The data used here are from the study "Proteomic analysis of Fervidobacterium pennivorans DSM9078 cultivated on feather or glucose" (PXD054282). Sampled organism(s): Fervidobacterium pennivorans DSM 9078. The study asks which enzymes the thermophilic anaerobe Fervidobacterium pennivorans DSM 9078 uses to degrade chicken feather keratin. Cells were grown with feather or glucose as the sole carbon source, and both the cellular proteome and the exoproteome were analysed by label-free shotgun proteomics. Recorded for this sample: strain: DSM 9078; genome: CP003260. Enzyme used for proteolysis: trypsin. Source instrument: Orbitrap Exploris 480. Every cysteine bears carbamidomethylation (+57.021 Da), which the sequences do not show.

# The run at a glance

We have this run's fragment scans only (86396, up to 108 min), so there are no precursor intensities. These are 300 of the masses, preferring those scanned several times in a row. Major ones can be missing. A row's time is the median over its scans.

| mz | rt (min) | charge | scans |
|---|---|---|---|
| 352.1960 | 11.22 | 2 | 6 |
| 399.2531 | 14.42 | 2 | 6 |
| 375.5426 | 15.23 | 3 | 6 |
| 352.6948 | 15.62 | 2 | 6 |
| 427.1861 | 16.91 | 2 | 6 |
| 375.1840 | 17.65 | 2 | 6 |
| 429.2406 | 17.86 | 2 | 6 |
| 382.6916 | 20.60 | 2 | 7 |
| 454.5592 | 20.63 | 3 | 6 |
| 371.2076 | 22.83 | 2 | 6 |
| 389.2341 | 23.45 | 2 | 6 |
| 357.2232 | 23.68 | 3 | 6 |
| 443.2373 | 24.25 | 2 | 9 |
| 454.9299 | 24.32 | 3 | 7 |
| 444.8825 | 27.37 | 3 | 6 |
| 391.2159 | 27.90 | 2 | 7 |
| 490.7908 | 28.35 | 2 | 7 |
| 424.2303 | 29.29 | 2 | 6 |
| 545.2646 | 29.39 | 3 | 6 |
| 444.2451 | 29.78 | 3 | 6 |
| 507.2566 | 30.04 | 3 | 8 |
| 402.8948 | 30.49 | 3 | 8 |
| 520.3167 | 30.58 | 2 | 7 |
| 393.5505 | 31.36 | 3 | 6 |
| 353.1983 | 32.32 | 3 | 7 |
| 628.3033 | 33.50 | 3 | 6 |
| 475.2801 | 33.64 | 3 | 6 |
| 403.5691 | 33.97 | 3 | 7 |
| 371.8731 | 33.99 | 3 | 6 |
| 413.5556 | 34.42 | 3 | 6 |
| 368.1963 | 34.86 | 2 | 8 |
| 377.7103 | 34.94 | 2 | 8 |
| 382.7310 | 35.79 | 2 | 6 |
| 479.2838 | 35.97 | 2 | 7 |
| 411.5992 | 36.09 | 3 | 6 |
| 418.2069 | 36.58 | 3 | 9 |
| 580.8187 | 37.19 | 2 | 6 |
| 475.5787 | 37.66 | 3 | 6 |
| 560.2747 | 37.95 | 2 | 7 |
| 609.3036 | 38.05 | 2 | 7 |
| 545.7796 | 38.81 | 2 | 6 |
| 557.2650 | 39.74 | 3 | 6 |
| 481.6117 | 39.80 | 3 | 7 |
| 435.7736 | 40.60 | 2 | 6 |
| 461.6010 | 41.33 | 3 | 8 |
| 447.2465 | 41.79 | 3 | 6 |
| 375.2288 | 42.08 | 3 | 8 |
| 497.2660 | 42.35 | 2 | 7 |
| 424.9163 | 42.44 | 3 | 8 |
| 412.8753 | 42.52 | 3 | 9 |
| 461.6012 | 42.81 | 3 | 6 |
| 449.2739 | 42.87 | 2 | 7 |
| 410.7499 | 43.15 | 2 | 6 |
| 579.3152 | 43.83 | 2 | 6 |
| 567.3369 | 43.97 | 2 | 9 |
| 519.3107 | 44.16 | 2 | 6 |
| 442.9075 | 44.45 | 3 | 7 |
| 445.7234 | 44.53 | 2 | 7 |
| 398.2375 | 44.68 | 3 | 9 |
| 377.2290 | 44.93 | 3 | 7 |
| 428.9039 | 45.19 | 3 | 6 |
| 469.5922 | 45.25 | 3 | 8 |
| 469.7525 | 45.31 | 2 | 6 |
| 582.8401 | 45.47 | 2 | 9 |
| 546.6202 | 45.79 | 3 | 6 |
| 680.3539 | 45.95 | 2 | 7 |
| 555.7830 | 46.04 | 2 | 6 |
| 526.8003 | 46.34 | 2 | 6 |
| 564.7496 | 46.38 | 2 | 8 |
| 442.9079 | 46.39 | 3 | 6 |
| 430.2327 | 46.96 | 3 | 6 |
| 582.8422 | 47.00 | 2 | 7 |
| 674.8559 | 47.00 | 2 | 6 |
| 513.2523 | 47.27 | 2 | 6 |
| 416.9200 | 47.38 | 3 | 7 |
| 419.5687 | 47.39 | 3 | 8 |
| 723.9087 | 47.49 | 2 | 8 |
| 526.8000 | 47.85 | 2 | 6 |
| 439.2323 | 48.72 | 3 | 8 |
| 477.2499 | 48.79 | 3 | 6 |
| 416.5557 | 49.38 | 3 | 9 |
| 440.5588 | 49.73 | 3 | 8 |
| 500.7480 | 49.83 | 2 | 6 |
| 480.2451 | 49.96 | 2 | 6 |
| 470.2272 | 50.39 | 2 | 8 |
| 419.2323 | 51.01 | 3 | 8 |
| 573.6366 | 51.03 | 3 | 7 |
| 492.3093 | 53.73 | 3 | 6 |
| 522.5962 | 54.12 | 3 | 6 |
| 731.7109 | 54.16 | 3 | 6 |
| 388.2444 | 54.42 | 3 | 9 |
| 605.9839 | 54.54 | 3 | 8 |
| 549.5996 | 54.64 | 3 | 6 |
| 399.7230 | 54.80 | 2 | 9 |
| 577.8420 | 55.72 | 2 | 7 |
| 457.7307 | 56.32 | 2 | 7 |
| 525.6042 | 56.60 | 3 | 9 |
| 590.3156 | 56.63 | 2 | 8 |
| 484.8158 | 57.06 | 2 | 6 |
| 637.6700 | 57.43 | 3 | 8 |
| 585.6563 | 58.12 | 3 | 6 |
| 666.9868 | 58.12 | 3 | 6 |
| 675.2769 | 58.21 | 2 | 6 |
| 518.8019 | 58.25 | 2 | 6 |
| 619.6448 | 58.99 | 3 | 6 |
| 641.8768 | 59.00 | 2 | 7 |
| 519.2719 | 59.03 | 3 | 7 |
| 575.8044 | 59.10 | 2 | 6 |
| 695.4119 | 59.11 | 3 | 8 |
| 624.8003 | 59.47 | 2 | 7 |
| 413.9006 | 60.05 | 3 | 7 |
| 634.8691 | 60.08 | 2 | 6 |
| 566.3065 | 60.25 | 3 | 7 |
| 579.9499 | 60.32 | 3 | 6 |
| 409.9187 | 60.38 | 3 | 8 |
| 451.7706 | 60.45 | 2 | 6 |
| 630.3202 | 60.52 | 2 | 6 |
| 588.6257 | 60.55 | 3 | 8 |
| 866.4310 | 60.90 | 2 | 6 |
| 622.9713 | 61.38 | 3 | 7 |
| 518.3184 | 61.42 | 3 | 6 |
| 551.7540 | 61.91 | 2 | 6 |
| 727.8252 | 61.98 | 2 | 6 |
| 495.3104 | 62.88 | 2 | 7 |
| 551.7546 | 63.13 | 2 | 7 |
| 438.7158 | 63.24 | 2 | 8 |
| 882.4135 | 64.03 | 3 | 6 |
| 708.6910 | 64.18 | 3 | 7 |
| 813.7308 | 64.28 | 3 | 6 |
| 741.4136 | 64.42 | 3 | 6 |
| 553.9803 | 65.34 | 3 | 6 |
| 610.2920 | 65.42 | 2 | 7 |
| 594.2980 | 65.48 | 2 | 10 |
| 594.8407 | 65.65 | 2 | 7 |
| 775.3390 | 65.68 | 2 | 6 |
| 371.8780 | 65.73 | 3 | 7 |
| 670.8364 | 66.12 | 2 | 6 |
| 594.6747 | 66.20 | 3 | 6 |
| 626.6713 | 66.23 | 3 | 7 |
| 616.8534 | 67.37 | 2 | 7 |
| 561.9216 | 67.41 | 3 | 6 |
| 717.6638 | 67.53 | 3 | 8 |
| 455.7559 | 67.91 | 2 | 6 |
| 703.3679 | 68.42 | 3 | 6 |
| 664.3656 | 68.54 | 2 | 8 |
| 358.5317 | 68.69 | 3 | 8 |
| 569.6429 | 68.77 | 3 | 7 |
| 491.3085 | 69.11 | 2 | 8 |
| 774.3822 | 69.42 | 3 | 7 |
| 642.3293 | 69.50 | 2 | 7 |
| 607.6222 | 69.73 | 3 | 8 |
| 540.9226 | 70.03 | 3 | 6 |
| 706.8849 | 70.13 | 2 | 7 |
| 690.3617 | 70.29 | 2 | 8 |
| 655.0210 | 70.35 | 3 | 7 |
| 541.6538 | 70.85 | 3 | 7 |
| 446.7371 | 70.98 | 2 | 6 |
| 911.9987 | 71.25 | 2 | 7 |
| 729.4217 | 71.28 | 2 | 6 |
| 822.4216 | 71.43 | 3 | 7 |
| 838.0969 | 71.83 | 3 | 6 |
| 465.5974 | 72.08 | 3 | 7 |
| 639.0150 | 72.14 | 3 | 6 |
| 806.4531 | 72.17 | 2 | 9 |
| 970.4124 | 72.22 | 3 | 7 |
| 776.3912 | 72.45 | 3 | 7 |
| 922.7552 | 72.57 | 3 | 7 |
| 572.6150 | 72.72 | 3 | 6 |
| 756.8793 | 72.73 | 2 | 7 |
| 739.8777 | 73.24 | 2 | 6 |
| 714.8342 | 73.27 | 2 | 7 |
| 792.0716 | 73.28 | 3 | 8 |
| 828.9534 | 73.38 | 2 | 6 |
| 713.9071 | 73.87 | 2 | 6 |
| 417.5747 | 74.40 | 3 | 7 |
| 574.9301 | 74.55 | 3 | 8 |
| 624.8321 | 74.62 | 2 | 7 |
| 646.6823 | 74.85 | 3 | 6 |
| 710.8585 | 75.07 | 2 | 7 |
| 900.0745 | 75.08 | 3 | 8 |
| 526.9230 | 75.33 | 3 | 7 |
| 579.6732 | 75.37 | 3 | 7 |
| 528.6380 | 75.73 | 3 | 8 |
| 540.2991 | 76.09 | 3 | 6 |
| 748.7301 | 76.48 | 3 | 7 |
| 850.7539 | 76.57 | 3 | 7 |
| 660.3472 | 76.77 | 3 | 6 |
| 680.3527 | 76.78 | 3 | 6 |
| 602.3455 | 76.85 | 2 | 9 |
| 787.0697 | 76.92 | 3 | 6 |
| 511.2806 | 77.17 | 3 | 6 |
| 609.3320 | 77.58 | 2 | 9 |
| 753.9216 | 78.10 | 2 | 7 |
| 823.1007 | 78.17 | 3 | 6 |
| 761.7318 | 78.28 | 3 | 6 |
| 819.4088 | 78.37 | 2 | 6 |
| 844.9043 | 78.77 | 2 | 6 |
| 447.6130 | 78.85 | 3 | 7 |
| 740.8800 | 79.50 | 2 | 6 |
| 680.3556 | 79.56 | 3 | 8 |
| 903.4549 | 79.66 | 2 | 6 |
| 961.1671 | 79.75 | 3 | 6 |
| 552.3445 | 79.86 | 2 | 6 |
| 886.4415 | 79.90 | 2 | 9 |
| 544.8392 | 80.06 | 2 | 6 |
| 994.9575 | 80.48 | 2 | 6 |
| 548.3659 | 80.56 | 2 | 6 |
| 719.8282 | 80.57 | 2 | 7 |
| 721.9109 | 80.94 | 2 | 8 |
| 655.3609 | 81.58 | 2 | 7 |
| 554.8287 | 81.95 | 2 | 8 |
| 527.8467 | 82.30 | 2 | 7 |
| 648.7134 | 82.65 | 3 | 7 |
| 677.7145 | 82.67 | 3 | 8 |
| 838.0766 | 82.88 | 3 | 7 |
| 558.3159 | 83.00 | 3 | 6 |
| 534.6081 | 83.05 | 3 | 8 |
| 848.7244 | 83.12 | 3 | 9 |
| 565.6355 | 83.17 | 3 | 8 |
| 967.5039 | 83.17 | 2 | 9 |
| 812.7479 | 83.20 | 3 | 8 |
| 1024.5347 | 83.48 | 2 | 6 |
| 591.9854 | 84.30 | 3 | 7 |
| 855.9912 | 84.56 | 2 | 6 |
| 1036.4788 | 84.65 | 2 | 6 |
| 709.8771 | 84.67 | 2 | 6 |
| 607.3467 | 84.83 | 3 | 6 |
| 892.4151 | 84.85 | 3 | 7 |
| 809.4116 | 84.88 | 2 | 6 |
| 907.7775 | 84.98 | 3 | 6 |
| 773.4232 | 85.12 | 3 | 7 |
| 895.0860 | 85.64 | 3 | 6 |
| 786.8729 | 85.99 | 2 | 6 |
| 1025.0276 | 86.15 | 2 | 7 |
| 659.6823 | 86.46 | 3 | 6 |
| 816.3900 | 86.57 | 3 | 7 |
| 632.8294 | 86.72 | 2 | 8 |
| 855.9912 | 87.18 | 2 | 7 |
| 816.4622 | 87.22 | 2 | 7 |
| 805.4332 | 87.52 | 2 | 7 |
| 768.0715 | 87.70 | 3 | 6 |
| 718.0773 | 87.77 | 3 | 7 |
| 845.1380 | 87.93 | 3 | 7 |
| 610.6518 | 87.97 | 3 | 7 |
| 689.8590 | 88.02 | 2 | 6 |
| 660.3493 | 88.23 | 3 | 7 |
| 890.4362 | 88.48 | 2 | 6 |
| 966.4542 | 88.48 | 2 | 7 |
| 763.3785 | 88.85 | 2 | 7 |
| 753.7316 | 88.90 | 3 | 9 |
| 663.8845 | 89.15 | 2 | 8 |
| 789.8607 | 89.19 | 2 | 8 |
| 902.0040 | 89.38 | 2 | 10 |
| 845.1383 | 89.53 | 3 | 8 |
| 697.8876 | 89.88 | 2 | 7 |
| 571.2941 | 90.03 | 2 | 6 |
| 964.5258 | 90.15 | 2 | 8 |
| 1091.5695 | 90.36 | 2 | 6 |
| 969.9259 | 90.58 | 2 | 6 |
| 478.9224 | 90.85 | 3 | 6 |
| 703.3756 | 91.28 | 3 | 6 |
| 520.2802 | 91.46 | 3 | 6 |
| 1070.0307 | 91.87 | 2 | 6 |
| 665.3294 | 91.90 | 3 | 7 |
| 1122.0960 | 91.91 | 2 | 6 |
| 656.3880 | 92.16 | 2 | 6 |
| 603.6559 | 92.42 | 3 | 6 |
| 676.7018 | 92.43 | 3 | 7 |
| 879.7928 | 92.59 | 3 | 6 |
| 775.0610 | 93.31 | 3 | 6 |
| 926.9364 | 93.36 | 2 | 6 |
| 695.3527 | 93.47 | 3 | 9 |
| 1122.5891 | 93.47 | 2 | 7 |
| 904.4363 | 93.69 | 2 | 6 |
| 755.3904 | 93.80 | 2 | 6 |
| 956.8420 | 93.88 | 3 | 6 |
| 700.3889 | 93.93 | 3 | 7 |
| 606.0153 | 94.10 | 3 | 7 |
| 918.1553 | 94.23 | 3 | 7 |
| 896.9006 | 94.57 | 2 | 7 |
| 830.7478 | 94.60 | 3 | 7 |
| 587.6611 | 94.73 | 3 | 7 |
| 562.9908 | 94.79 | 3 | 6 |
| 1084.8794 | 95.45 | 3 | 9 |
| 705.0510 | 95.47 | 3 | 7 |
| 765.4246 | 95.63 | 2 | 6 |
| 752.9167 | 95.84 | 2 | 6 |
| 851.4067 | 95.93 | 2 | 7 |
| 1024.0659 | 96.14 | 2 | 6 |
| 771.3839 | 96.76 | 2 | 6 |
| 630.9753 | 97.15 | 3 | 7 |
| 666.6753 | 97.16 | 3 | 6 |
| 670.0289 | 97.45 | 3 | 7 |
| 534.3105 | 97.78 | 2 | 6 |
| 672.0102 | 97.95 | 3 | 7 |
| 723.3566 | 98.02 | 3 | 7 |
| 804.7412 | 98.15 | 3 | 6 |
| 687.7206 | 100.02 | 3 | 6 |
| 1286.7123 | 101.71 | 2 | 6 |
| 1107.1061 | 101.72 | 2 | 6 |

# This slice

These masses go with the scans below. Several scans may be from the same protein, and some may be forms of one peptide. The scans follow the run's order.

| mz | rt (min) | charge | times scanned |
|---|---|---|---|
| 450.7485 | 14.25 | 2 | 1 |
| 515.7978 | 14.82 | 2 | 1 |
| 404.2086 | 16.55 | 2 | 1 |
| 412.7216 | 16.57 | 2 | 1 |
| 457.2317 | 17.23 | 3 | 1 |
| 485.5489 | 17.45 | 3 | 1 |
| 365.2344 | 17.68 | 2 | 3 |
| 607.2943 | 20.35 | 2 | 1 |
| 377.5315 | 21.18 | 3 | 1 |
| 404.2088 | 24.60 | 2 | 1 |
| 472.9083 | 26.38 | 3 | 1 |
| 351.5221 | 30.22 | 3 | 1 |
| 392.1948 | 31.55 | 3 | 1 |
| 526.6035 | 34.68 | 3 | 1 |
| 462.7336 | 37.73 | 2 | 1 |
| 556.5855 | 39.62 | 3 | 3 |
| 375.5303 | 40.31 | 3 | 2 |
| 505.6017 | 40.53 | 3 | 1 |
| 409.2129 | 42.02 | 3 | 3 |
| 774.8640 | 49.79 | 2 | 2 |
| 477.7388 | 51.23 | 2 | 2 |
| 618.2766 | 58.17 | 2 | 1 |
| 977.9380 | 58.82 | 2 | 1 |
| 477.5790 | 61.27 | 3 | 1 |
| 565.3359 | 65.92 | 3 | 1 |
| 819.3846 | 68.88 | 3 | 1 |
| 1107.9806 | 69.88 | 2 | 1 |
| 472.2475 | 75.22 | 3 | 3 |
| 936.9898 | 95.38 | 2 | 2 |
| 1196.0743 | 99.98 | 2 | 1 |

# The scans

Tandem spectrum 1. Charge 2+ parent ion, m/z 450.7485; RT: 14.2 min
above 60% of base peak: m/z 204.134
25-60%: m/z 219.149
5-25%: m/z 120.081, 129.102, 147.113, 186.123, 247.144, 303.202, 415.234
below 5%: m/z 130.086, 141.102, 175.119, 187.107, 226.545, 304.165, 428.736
Peak annotations:
mz,ion
175.119,y1
304.165,y2
Likeliest peptide: TREPIER, probability 0.90
Source protein: Chaperone protein DnaK (dnaK, H9UDN2)

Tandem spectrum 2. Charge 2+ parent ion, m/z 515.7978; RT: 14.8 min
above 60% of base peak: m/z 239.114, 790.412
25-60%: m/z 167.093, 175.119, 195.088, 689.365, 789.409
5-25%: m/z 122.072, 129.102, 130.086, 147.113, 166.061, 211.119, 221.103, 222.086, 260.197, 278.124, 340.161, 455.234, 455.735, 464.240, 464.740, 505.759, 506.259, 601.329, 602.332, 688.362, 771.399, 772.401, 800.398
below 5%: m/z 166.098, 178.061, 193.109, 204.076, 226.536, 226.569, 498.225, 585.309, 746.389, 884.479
Peak annotations:
mz,ion
771.399,b6
129.102,y1-18
147.113,y1
260.197,y2
130.086,y1-17
884.479,b7
746.389,y6
Likeliest peptide: KREEVELK, probability 0.90
Source protein: Chaperone protein DnaK (dnaK, H9UDN2)
Probably mixed in: THTSPSIER (2+, m/z 514.26): y1 175.119, b2 239.114, b3 340.161, y5 601.329, y6 688.362, y7 789.409

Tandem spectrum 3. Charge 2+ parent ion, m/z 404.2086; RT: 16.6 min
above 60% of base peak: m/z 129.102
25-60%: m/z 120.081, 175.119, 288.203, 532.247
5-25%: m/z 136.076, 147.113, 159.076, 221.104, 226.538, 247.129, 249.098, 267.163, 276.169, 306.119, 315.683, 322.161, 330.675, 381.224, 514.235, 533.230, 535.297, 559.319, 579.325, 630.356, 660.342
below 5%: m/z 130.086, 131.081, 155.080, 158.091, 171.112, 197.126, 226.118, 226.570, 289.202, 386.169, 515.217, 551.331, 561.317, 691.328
Peak annotations:
mz,ion
175.119,y1
288.203,y2
249.098,b2
221.104,a2
559.319,y5
306.119,b3
158.091,y1-17
Likeliest peptide: [Gln->pyro-Glu]-QHGVDLR, probability 0.95
Source protein: Chaperone protein DnaK (dnaK, H9UDN2)

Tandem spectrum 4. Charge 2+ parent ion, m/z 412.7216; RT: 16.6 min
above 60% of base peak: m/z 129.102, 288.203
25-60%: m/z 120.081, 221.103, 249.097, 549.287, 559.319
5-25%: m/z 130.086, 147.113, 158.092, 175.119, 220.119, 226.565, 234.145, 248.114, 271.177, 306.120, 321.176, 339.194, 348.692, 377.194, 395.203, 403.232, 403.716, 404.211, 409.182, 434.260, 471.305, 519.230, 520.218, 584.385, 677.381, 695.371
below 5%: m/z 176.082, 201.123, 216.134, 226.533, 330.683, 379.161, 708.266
Against scan 3, this peptide measures about 17.03 Da heavier. Shared peaks include scan 3's y1, y2 and y5.
Peak annotations:
mz,ion
288.203,y2
559.319,y5
249.097,b2-17
404.211,precursor-17^2
403.716,precursor-18^2
248.114,b2-18
175.119,y1
520.218,b5-17
519.230,b5-18
348.692,y6^2
306.120,b3-17
403.232,y3
409.182,HGVD internal
158.092,y1-17
271.177,y2-17
Likeliest peptide: QHGVDLR, probability 0.99
Source protein: Chaperone protein DnaK (dnaK, H9UDN2)

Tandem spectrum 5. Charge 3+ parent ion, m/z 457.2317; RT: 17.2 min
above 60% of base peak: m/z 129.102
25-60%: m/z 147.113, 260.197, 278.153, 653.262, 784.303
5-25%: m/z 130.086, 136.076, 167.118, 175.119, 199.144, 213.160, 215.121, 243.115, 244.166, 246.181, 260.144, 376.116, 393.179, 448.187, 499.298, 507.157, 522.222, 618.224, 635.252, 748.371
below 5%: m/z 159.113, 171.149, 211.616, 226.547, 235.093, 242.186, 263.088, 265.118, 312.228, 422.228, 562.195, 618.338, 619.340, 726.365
Peak annotations: none made
Likeliest peptide: not identified

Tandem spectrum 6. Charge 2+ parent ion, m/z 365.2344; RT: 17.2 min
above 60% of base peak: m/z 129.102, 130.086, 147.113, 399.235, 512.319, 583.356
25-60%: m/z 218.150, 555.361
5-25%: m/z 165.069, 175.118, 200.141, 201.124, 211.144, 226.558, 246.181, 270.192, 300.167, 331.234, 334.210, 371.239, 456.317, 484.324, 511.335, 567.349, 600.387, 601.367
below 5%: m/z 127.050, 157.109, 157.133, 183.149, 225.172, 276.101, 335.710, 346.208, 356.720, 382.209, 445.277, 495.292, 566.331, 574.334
Peak annotations: none made
Likeliest peptide: unidentified

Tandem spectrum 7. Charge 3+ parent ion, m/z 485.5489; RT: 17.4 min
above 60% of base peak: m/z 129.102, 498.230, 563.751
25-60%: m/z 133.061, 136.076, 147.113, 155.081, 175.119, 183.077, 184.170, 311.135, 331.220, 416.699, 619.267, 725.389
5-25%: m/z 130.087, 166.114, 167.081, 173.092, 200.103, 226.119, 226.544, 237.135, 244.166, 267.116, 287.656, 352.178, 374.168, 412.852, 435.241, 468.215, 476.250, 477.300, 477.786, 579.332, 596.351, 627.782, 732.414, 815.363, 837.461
Peak annotations:
mz,ion
498.230,y7^2
563.751,y8^2
619.267,y9-17^2
311.135,b3-18
136.076,Y immonium
175.119,y1
331.220,y2
416.699,y6^2
183.077,b2-18
173.092,a2
352.178,y5^2
166.114,y2^2
627.782,y9^2
200.103,AQ internal
287.656,y4^2
815.363,y6-17
Likeliest peptide: EAQMYEEQDRR, probability 0.99
Source protein: Chaperone protein DnaK (dnaK, H9UDN2)

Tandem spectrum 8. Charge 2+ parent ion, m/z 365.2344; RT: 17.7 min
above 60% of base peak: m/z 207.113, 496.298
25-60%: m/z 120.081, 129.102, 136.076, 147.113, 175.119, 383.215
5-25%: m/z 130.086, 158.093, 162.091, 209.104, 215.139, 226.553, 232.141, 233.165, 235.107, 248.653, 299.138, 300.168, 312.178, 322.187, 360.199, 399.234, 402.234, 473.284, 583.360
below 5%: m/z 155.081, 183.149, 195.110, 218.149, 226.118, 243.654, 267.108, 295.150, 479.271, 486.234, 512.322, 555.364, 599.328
Peak annotations: none made
Likeliest peptide: not identified

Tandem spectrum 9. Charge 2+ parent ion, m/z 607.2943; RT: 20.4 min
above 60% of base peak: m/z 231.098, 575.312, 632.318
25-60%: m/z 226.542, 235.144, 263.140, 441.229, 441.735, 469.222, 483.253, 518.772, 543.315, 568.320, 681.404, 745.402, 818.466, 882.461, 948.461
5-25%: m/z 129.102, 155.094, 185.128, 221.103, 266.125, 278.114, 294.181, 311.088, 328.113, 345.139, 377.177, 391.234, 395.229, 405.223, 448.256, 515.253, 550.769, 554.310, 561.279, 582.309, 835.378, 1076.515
Peak annotations:
mz,ion
948.461,y8
515.253,y4-17
1076.515,y9
266.125,b2
835.378,y7
Likeliest peptide: HQLSSEDIER, probability 0.90
Source protein: Chaperone protein DnaK (dnaK, H9UDN2)
Probably mixed in: IAM[Oxidation]HIAAM[Oxidation]APR (2+, m/z 607.31): b2 185.128, b4 469.222, y5 561.279, b5 582.309, y6 632.318, y7 745.402, y8 882.461

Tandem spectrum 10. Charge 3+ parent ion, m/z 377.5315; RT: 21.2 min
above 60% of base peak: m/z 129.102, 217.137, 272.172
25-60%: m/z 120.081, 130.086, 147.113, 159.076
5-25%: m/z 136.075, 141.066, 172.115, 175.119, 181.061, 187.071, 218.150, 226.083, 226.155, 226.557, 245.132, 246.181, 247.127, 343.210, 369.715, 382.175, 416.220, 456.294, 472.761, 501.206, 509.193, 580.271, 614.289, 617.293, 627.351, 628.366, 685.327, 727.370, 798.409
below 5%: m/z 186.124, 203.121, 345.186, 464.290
Peak annotations:
mz,ion
129.102,y1-18
147.113,y1
159.076,a2
130.086,y1-17
416.220,y7^2
218.150,y2
501.206,NRDD internal
472.761,y8^2
685.327,b6
187.071,b2
Likeliest peptide: DAINRDDIAK, probability 0.99
Source protein: Chaperone protein DnaK (dnaK, H9UDN2)

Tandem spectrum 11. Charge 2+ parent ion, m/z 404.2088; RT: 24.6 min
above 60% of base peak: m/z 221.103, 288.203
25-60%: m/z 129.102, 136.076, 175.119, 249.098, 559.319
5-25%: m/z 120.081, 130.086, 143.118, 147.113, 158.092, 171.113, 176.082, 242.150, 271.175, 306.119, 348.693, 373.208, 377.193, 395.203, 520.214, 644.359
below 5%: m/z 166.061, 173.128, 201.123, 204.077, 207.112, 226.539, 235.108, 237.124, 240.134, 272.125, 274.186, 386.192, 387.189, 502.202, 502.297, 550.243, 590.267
The same precursor as scan 3, but 8 min later. Recurring here: that scan's b2, b3, y1, y2 and y5.
Peak annotations:
mz,ion
288.203,y2
221.103,a2
249.098,b2
559.319,y5
175.119,y1
306.119,b3
520.214,b5
158.092,y1-17
271.175,y2-17
395.203,precursor-18^2
348.693,y6^2
502.297,y4
502.202,b5-18
272.125,GVD internal
Likeliest peptide: [Gln->pyro-Glu]-QHGVDLR, probability 0.99
Source protein: Chaperone protein DnaK (dnaK, H9UDN2)

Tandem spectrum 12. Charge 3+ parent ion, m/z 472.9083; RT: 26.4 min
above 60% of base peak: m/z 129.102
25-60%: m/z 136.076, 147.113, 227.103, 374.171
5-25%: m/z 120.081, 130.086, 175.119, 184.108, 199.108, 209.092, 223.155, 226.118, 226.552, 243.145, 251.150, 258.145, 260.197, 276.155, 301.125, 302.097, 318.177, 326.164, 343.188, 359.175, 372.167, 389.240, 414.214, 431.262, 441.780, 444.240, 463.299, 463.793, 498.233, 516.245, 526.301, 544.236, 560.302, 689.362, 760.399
Peak annotations:
mz,ion
129.102,y1-18
147.113,y1
136.076,Y immonium
130.086,y1-17
760.399,y6
689.362,y5
544.236,b5
226.118,b2-17
526.301,y4
302.097,ADD internal
516.245,a5
389.240,y3
372.167,AYH internal
258.145,y2-18
414.214,YHI internal
276.155,y2
243.145,b2
Likeliest peptide: NKADDLAYHIEK, probability 0.99
Source protein: Chaperone protein DnaK (dnaK, H9UDN2)

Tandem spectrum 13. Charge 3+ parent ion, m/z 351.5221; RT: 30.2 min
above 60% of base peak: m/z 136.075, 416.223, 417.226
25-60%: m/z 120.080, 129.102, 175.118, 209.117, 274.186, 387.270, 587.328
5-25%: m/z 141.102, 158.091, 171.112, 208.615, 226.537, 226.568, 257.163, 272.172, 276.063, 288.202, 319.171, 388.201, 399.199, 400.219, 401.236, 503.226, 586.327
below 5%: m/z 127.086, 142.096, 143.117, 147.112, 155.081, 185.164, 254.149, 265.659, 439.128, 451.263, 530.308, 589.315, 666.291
Peak annotations:
mz,ion
136.075,Y immonium
274.186,y2
175.118,y1
387.270,y3
503.226,b4
388.201,b3
158.091,y1-17
257.163,y2-17
439.128,CDY internal
666.291,b5
Likeliest peptide: KVCDYLVR, probability 0.99
Source protein: Uncharacterized protein (Ferpe_0593, H9UB30)

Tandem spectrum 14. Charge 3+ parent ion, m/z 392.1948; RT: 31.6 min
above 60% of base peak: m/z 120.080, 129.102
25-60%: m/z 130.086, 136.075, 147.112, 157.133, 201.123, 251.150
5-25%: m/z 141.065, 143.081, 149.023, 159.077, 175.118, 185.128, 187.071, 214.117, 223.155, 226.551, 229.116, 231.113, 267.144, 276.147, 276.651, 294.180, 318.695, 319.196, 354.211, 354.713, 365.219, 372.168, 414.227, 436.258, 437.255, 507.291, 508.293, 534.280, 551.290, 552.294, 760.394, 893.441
Peak annotations:
mz,ion
129.102,y1-18
147.112,y1
130.086,y1-17
136.075,Y immonium
508.293,y4-18
760.394,y6
159.077,a2
372.168,AYH internal
187.071,b2
Likeliest peptide: ADDLAYHIEK, probability 0.40
Source protein: Chaperone protein DnaK (dnaK, H9UDN2), if the peptide is right
Probably mixed in: HLGKDIAAAFK (3+, m/z 390.89): b2 251.150, y2 294.180, y3 365.219, y4 436.258, y5 507.291, b5 551.290

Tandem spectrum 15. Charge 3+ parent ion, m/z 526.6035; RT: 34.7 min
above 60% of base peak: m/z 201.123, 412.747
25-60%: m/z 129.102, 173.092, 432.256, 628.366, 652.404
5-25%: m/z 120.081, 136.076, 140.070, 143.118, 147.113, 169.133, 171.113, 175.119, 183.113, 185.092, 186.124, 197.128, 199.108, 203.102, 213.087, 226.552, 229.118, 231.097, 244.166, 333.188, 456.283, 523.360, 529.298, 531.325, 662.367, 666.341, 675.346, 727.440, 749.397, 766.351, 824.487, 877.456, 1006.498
Peak annotations:
mz,ion
201.123,a2
432.256,y4
531.325,y5
1006.498,y9
749.397,y7
675.346,y13^2
229.118,b2
877.456,y8
333.188,y3
175.119,y1
662.367,y6
666.341,y13-18^2
Likeliest peptide: DLGTGKEQSMVVTGR, probability 0.99
Source protein: Chaperone protein DnaK (dnaK, H9UDN2)

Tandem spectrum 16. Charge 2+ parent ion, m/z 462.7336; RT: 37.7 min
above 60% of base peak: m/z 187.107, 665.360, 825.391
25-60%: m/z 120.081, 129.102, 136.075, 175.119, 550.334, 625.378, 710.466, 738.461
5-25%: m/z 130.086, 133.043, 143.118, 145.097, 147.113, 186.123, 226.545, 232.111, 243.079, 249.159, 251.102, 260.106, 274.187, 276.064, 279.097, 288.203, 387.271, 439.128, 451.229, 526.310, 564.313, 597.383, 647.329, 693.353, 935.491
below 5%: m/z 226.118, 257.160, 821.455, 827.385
Compared with scan 13, the neutral mass is about 128.09 Da lighter. The peaks in common include scan 13's y1, y2 and y3. Moved by the same mass: that scan's b3 to 260.106 (b2 here).
Peak annotations:
mz,ion
825.391,y6
665.360,y5
136.075,Y immonium
550.334,y4
175.119,y1
387.271,y3
133.043,C(cam) immonium
274.187,y2
439.128,CDY internal
232.111,a2
260.106,b2
257.160,y2-17
Likeliest peptide: VCDYLVR, probability 0.99
Source protein: Uncharacterized protein (Ferpe_0593, H9UB30)
Probably mixed in: IYTANKEIFER (3+, m/z 461.91): y3 451.229, y4 564.313, y5 693.353, y6 821.455, y7 935.491

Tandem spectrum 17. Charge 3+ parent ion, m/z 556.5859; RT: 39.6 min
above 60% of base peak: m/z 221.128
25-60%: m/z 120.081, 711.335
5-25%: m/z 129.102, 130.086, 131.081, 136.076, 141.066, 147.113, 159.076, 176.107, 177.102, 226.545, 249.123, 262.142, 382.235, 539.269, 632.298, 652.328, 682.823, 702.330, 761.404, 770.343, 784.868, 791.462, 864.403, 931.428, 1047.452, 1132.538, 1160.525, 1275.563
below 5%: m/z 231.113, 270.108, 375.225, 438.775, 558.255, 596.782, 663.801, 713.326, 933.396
Peak annotations: none made
Likeliest peptide: not identified

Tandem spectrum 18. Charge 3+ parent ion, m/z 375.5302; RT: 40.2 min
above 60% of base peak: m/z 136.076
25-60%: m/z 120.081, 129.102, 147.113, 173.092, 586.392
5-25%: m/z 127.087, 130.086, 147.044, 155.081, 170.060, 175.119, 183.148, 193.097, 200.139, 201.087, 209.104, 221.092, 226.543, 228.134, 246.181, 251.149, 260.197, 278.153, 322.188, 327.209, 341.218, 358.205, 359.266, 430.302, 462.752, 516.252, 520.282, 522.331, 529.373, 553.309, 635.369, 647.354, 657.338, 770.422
Peak annotations:
mz,ion
129.102,y1-18
147.113,y1
173.092,a2
130.086,y1-17
278.153,y2
657.338,y5
462.752,y8^2
201.087,b2
770.422,y6
520.282,y4
Likeliest peptide: AEGPLHLEMK, probability 0.99
Source protein: Chaperone protein DnaK (dnaK, H9UDN2)

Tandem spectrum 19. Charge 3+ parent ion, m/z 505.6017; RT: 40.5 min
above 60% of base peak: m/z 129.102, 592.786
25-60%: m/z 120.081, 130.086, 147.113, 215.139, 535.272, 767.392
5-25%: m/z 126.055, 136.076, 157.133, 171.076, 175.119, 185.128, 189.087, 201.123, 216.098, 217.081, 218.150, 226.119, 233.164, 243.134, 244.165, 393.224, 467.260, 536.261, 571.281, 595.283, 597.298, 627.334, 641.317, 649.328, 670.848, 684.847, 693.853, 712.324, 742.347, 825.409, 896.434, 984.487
Against scan 10, the neutral mass is about 384.21 Da heavier. Shared peaks include that scan's y1 and y2. Shifted by that mass: scan 10's b2 to 571.281 (b5 here).
Peak annotations:
mz,ion
129.102,y1-18
592.786,b10^2
147.113,y1
130.086,y1-17
535.272,b9^2
649.328,b11^2
684.847,b12^2
201.123,a2
218.150,y2
467.260,y12^3
571.281,b5
Likeliest peptide: DLRDAINRDDIAK, probability 0.90
Source protein: Chaperone protein DnaK (dnaK, H9UDN2)

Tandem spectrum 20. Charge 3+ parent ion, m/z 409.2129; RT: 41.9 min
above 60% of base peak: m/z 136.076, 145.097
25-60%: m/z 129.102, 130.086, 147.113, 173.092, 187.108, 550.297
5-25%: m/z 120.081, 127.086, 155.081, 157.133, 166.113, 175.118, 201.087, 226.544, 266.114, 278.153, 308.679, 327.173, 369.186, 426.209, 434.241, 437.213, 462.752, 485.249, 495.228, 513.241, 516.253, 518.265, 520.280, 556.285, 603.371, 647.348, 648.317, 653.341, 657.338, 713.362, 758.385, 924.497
Against scan 18, this peptide measures about 101.05 Da heavier. Shared peaks include that scan's y1, y2, y4, y5 and y8^2.
Peak annotations:
mz,ion
145.097,a2
173.092,b2
129.102,y1-18
147.113,y1
130.086,y1-17
278.153,y2
657.338,y5
201.087,AE internal
462.752,y8^2
155.081,b2-18
520.280,y4
518.265,y9-18^2
434.241,y7^2
924.497,y8
Likeliest peptide: TAEGPLHLEMK, probability 0.99
Source protein: Chaperone protein DnaK (dnaK, H9UDN2)

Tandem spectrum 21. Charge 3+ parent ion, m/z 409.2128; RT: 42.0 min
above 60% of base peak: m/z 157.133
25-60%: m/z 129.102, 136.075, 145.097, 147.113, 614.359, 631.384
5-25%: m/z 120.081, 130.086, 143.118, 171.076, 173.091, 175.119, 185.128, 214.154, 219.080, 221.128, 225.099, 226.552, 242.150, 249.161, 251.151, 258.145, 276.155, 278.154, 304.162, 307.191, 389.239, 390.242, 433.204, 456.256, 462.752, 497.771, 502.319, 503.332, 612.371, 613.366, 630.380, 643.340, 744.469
Same precursor as scan 20 and at about the same time. The peaks in common include that scan's b2, y1, y2 and y8^2.
Peak annotations:
mz,ion
147.113,y1
129.102,y1-18
145.097,a2
130.086,y1-17
173.091,b2
278.154,y2
462.752,y8^2
Likeliest peptide: TAEGPLHLEMK, probability 0.75
Source protein: Chaperone protein DnaK (dnaK, H9UDN2), if the peptide is right

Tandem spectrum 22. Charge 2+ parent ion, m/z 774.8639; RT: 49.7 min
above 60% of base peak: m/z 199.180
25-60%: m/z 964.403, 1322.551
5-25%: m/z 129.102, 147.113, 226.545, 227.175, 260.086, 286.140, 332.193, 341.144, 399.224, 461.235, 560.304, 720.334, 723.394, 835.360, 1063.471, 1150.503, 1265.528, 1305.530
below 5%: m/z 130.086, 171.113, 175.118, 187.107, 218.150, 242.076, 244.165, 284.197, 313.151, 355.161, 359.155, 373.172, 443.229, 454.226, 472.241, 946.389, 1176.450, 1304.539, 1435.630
Peak annotations:
mz,ion
199.180,a2
1322.551,y12
964.403,y8
227.175,b2
835.360,y7
1150.503,y10
461.235,y4
720.334,y6
332.193,y3
1063.471,y9
129.102,y1-18
1305.530,y12-17
147.113,y1
286.140,IGD internal
260.086,GDS internal
560.304,y5
1265.528,y11
399.224,b4
1304.539,y12-18
946.389,y8-18
218.150,y2
284.197,b3
1435.630,y13
359.155,GDSV internal
373.172,IGDS internal
443.229,y4-18
171.113,IG internal
242.076,GDS-18 internal
187.107,SV internal
130.086,y1-17
Likeliest peptide: IIGDSVEDCVENAK, probability 0.99
Source protein: Uncharacterized protein (Ferpe_0593, H9UB30)

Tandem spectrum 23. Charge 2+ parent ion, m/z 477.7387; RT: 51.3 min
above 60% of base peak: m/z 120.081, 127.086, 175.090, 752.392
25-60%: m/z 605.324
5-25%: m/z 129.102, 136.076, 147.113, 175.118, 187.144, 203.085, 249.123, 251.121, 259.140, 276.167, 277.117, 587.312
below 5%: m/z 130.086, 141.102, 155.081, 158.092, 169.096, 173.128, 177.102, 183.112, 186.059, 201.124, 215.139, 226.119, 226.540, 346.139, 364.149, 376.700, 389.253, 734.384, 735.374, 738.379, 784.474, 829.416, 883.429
Peak annotations:
mz,ion
752.392,y6
120.081,F immonium
175.090,a2
605.324,y5
203.085,b2
175.118,y1
249.123,FE-28 internal
277.117,FE internal
187.144,LT-28 internal
587.312,y5-18
259.140,y2-17
276.167,y2
389.253,y3
883.429,y7
734.384,y6-18
364.149,FES internal
346.139,FES-18 internal
158.092,y1-17
173.128,SL-28 internal
201.124,SL internal
183.112,SL-18 internal
376.700,y6^2
215.139,LT internal
Likeliest peptide: AMFESLTR, probability 0.99
Source protein: Chaperone protein DnaK (dnaK, H9UDN2)

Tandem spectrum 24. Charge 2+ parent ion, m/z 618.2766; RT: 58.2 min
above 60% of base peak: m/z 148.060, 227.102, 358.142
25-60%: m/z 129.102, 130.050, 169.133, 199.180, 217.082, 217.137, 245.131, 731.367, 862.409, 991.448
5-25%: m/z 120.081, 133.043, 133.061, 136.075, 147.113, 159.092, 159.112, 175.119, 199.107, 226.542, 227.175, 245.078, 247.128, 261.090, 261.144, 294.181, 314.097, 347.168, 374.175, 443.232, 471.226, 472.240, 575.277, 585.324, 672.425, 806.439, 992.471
Relative to scan 22, this peptide measures about 313.17 Da lighter. Recurring here: scan 22's b2. Moved by the same mass: scan 22's y4 to 148.060 (y1 here), y5 to 247.128 (y2 here).
Peak annotations:
mz,ion
148.060,y1
199.180,a2
130.050,y1-18
133.043,C(cam) immonium
247.128,y2
227.175,b2
585.324,b6
Likeliest peptide: IIGDSVEDCVE, probability 0.85
Source protein: Uncharacterized protein (Ferpe_0593, H9UB30)

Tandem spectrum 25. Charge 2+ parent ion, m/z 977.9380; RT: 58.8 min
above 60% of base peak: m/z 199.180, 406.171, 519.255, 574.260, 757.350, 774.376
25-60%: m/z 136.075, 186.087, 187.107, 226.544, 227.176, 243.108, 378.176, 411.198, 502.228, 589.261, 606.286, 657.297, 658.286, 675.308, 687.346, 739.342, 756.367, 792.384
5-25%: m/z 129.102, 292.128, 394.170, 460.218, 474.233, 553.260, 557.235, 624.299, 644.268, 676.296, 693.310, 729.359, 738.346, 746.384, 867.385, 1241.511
Relative to scan 22, the neutral mass is about 406.15 Da heavier. The peaks in common include scan 22's b2. Shifted by that mass: scan 22's y1 to 553.260 (y4 here), y2 to 624.299 (y5 here), y3 to 738.346 (y6 here), y4 to 867.385 (y7 here), y7 to 1241.511 (y10 here).
Peak annotations:
mz,ion
199.180,a2
757.350,b14-17^2
606.286,y5-18
227.176,b2
136.075,Y immonium
553.260,y4
867.385,y7
1241.511,y10
624.299,y5
738.346,y6
Likeliest peptide: IIGDSVEDCVENAKEYN, probability 0.90
Source protein: Uncharacterized protein (Ferpe_0593, H9UB30)

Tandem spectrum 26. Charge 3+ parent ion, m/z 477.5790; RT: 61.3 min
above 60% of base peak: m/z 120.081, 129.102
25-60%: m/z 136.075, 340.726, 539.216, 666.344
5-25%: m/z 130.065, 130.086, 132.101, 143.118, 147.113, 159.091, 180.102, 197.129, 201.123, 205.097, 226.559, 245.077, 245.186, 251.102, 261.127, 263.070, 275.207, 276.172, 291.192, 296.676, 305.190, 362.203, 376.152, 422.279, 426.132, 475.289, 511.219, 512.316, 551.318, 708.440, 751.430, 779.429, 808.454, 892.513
Peak annotations:
mz,ion
129.102,y1-18
120.081,F immonium
666.344,y5
136.075,Y immonium
539.216,b4
147.113,y1
376.152,b3
779.429,y6
511.219,a4
275.207,y2
276.172,FK internal
426.132,M[Oxidation]DY internal
130.086,y1-17
261.127,b2
551.318,y4
892.513,y7
422.279,y3
263.070,M[Oxidation]D internal
245.077,DE internal
197.129,b2-64
Likeliest peptide: IM[Oxidation]DYIIDEFKK, probability 0.99
Source protein: Chaperone protein DnaK (dnaK, H9UDN2)

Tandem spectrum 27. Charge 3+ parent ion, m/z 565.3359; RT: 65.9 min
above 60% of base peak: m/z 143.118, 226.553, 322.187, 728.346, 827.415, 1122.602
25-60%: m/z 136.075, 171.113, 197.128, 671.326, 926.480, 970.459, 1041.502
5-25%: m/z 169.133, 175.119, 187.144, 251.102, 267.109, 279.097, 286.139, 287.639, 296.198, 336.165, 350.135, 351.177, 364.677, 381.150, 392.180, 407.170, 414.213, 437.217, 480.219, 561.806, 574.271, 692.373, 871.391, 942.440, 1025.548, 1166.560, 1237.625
Peak annotations: none made
Likeliest peptide: no reliable match

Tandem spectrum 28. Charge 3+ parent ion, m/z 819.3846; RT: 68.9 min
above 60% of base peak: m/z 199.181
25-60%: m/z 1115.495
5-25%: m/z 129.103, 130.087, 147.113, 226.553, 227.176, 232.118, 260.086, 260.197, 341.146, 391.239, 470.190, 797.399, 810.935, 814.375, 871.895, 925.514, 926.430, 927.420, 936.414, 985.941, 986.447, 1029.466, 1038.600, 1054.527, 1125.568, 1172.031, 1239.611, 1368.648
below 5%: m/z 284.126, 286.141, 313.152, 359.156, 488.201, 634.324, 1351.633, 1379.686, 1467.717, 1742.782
Compared with scan 25, the neutral mass is about 501.27 Da heavier. Shared peaks include that scan's b2. Shifted by that mass: scan 25's y4 to 1054.527 (y8 here), y5 to 1125.568 (y9 here), y6 to 1239.611 (y10 here), y7 to 1368.648 (y11 here), y10 to 1742.782 (y14 here).
Peak annotations:
mz,ion
199.181,a2
1115.495,y19^2
227.176,b2
129.103,y1-18
260.197,y2
147.113,y1
936.414,y15^2
1368.648,y11
1239.611,y10
926.430,y7
1054.527,y8
1029.466,y17^2
871.895,y14^2
927.420,y15-18^2
260.086,GDS internal
986.447,y16^2+i
814.375,y13^2
1125.568,y9
130.087,y1-17
391.239,y3
985.941,y16^2
1172.031,y20^2
359.156,GDSV internal
1467.717,y12
634.324,y5
1351.633,y11-17
1742.782,y14
286.141,IGD internal
Likeliest peptide: IIGDSVEDCVENAKEYNEMIK, probability 0.99
Source protein: Uncharacterized protein (Ferpe_0593, H9UB30)

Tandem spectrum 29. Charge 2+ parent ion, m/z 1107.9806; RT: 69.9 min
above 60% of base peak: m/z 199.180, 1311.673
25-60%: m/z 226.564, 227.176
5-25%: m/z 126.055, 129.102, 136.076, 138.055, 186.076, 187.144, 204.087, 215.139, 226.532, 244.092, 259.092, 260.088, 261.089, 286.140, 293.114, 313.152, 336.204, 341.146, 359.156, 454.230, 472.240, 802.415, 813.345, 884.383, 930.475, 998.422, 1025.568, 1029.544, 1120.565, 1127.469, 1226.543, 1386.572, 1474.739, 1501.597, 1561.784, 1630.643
Compared with scan 28, this peptide measures about 241.19 Da lighter. The peaks in common include that scan's b2. Shifted by that mass: that scan's y8 to 813.345 (y6 here), y9 to 884.383 (y7 here), y10 to 998.422 (y8 here), y11 to 1127.469 (y9 here), y12 to 1226.543 (y10 here).
Peak annotations:
mz,ion
199.180,a2
227.176,b2
813.345,y6
136.076,Y immonium
1630.643,y13
998.422,y8
1127.469,y9
884.383,y7
1501.597,y12
261.089,y2-18
286.140,IGD internal
1386.572,y11
1226.543,y10
359.156,GDSV internal
260.088,GDS internal
Likeliest peptide: IIGDSVEDCVENAKEYNEM, probability 0.99
Source protein: Uncharacterized protein (Ferpe_0593, H9UB30)

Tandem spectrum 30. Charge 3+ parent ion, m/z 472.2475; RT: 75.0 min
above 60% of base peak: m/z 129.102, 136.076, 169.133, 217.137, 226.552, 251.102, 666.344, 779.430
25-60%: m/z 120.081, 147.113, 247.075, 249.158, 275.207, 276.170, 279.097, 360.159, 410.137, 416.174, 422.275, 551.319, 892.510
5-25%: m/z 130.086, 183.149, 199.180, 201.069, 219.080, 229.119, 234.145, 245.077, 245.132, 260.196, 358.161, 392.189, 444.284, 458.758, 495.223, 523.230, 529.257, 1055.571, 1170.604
Against scan 26, the neutral mass is about 15.99 Da lighter. Recurring here: that scan's y1, y2, y3, y4, y5, y6 and y7. Moved by the same mass: scan 26's b2 to 245.132, b3 to 360.159.
Peak annotations:
mz,ion
779.430,y6
129.102,y1-18
136.076,Y immonium
251.102,DY-28 internal
666.344,y5
217.137,a2
247.075,MD internal
892.510,y7
410.137,MDY internal
279.097,DY internal
276.170,FK internal
360.159,b3
147.113,y1
275.207,y2
120.081,F immonium
422.275,y3
551.319,y4
245.077,DE internal
245.132,b2
1055.571,y8
358.161,IDE internal
130.086,y1-17
1170.604,y9
219.080,MD-28 internal
229.119,ID internal
Likeliest peptide: IMDYIIDEFKK, probability 0.99
Source protein: Chaperone protein DnaK (dnaK, H9UDN2)

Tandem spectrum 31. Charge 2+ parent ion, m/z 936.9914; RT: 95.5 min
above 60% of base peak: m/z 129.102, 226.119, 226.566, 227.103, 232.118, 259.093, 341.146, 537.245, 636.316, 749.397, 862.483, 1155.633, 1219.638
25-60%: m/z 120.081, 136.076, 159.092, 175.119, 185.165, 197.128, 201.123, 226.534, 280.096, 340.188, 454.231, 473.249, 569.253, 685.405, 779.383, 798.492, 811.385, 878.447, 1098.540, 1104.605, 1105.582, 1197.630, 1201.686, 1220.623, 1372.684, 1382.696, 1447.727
Peak annotations:
mz,ion
537.245,y5
341.146,PQD internal
749.397,y7
862.483,y8
1219.638,y11
636.316,y6
1155.633,y11-64
175.119,y1
1104.605,y10
1447.727,y13
569.253,PQDID internal
473.249,y5-64
454.231,PQDI internal
201.123,b2
Likeliest peptide: LSPQDIDEIILVGGM[Oxidation]TR, probability 0.99
Source protein: Chaperone protein DnaK (dnaK, H9UDN2)

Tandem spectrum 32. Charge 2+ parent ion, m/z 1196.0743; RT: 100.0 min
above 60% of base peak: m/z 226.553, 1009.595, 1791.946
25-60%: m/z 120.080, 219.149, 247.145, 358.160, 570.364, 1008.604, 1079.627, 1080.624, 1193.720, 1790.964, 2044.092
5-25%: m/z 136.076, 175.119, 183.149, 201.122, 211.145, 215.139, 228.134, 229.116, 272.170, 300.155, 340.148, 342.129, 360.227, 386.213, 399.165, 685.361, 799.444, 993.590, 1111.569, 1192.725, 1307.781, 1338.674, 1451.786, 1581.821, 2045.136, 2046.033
Peak annotations: none made
Likeliest peptide: no reliable match

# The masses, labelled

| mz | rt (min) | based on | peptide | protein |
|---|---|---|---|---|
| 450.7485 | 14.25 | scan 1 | TREPIER | dnaK |
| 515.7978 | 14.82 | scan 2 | KREEVELK | dnaK |
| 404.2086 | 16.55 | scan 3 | [Gln->pyro-Glu]-QHGVDLR | dnaK |
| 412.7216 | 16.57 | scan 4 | QHGVDLR | dnaK |
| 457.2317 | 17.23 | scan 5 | unknown | - |
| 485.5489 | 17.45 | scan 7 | EAQMYEEQDRR | dnaK |
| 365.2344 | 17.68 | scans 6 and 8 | unknown | - |
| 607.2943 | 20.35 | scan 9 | HQLSSEDIER | dnaK |
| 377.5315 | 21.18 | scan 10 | DAINRDDIAK | dnaK |
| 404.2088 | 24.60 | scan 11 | [Gln->pyro-Glu]-QHGVDLR | dnaK |
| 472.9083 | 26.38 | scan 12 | NKADDLAYHIEK | dnaK |
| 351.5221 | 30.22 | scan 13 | KVCDYLVR | Uncharacterized protein (H9UB30) |
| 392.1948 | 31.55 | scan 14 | ADDLAYHIEK (only a guess) | dnaK, if the peptide is right |
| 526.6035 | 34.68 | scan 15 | DLGTGKEQSMVVTGR | dnaK |
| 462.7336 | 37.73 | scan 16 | VCDYLVR | Uncharacterized protein (H9UB30) |
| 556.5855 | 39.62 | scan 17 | unknown | - |
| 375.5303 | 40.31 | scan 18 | AEGPLHLEMK | dnaK |
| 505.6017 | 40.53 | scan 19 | DLRDAINRDDIAK | dnaK |
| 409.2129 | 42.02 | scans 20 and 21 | TAEGPLHLEMK | dnaK |
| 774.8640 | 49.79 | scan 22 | IIGDSVEDCVENAK | Uncharacterized protein (H9UB30) |
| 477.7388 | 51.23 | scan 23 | AMFESLTR | dnaK |
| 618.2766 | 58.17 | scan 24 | IIGDSVEDCVE | Uncharacterized protein (H9UB30) |
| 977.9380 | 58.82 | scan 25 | IIGDSVEDCVENAKEYN | Uncharacterized protein (H9UB30) |
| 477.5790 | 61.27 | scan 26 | IM[Oxidation]DYIIDEFKK | dnaK |
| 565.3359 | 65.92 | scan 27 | unknown | - |
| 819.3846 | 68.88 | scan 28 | IIGDSVEDCVENAKEYNEMIK | Uncharacterized protein (H9UB30) |
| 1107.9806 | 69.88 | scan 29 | IIGDSVEDCVENAKEYNEM | Uncharacterized protein (H9UB30) |
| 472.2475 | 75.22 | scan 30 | IMDYIIDEFKK | dnaK |
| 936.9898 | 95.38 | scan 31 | LSPQDIDEIILVGGM[Oxidation]TR | dnaK |
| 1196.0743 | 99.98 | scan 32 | unknown | - |

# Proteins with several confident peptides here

- Scans 1, 2, 3, 4, 7, 9, 10, 11, 12, 15, 18, 19, 20, 23, 26, 30 and 31: 14 peptides of Chaperone protein DnaK (dnaK, H9UDN2). These scans cover residues 212-229, 265-275, 279-286, 292-298, 305-321, 470-494, 498-528 and 551-563 of its 597 residues. Scans 14 and 21 may belong here too.
- Scans 13, 16, 22, 24, 25, 28 and 29: 7 peptides of Uncharacterized protein (Ferpe_0593, H9UB30). These scans cover residues 70-98 of its 130 residues.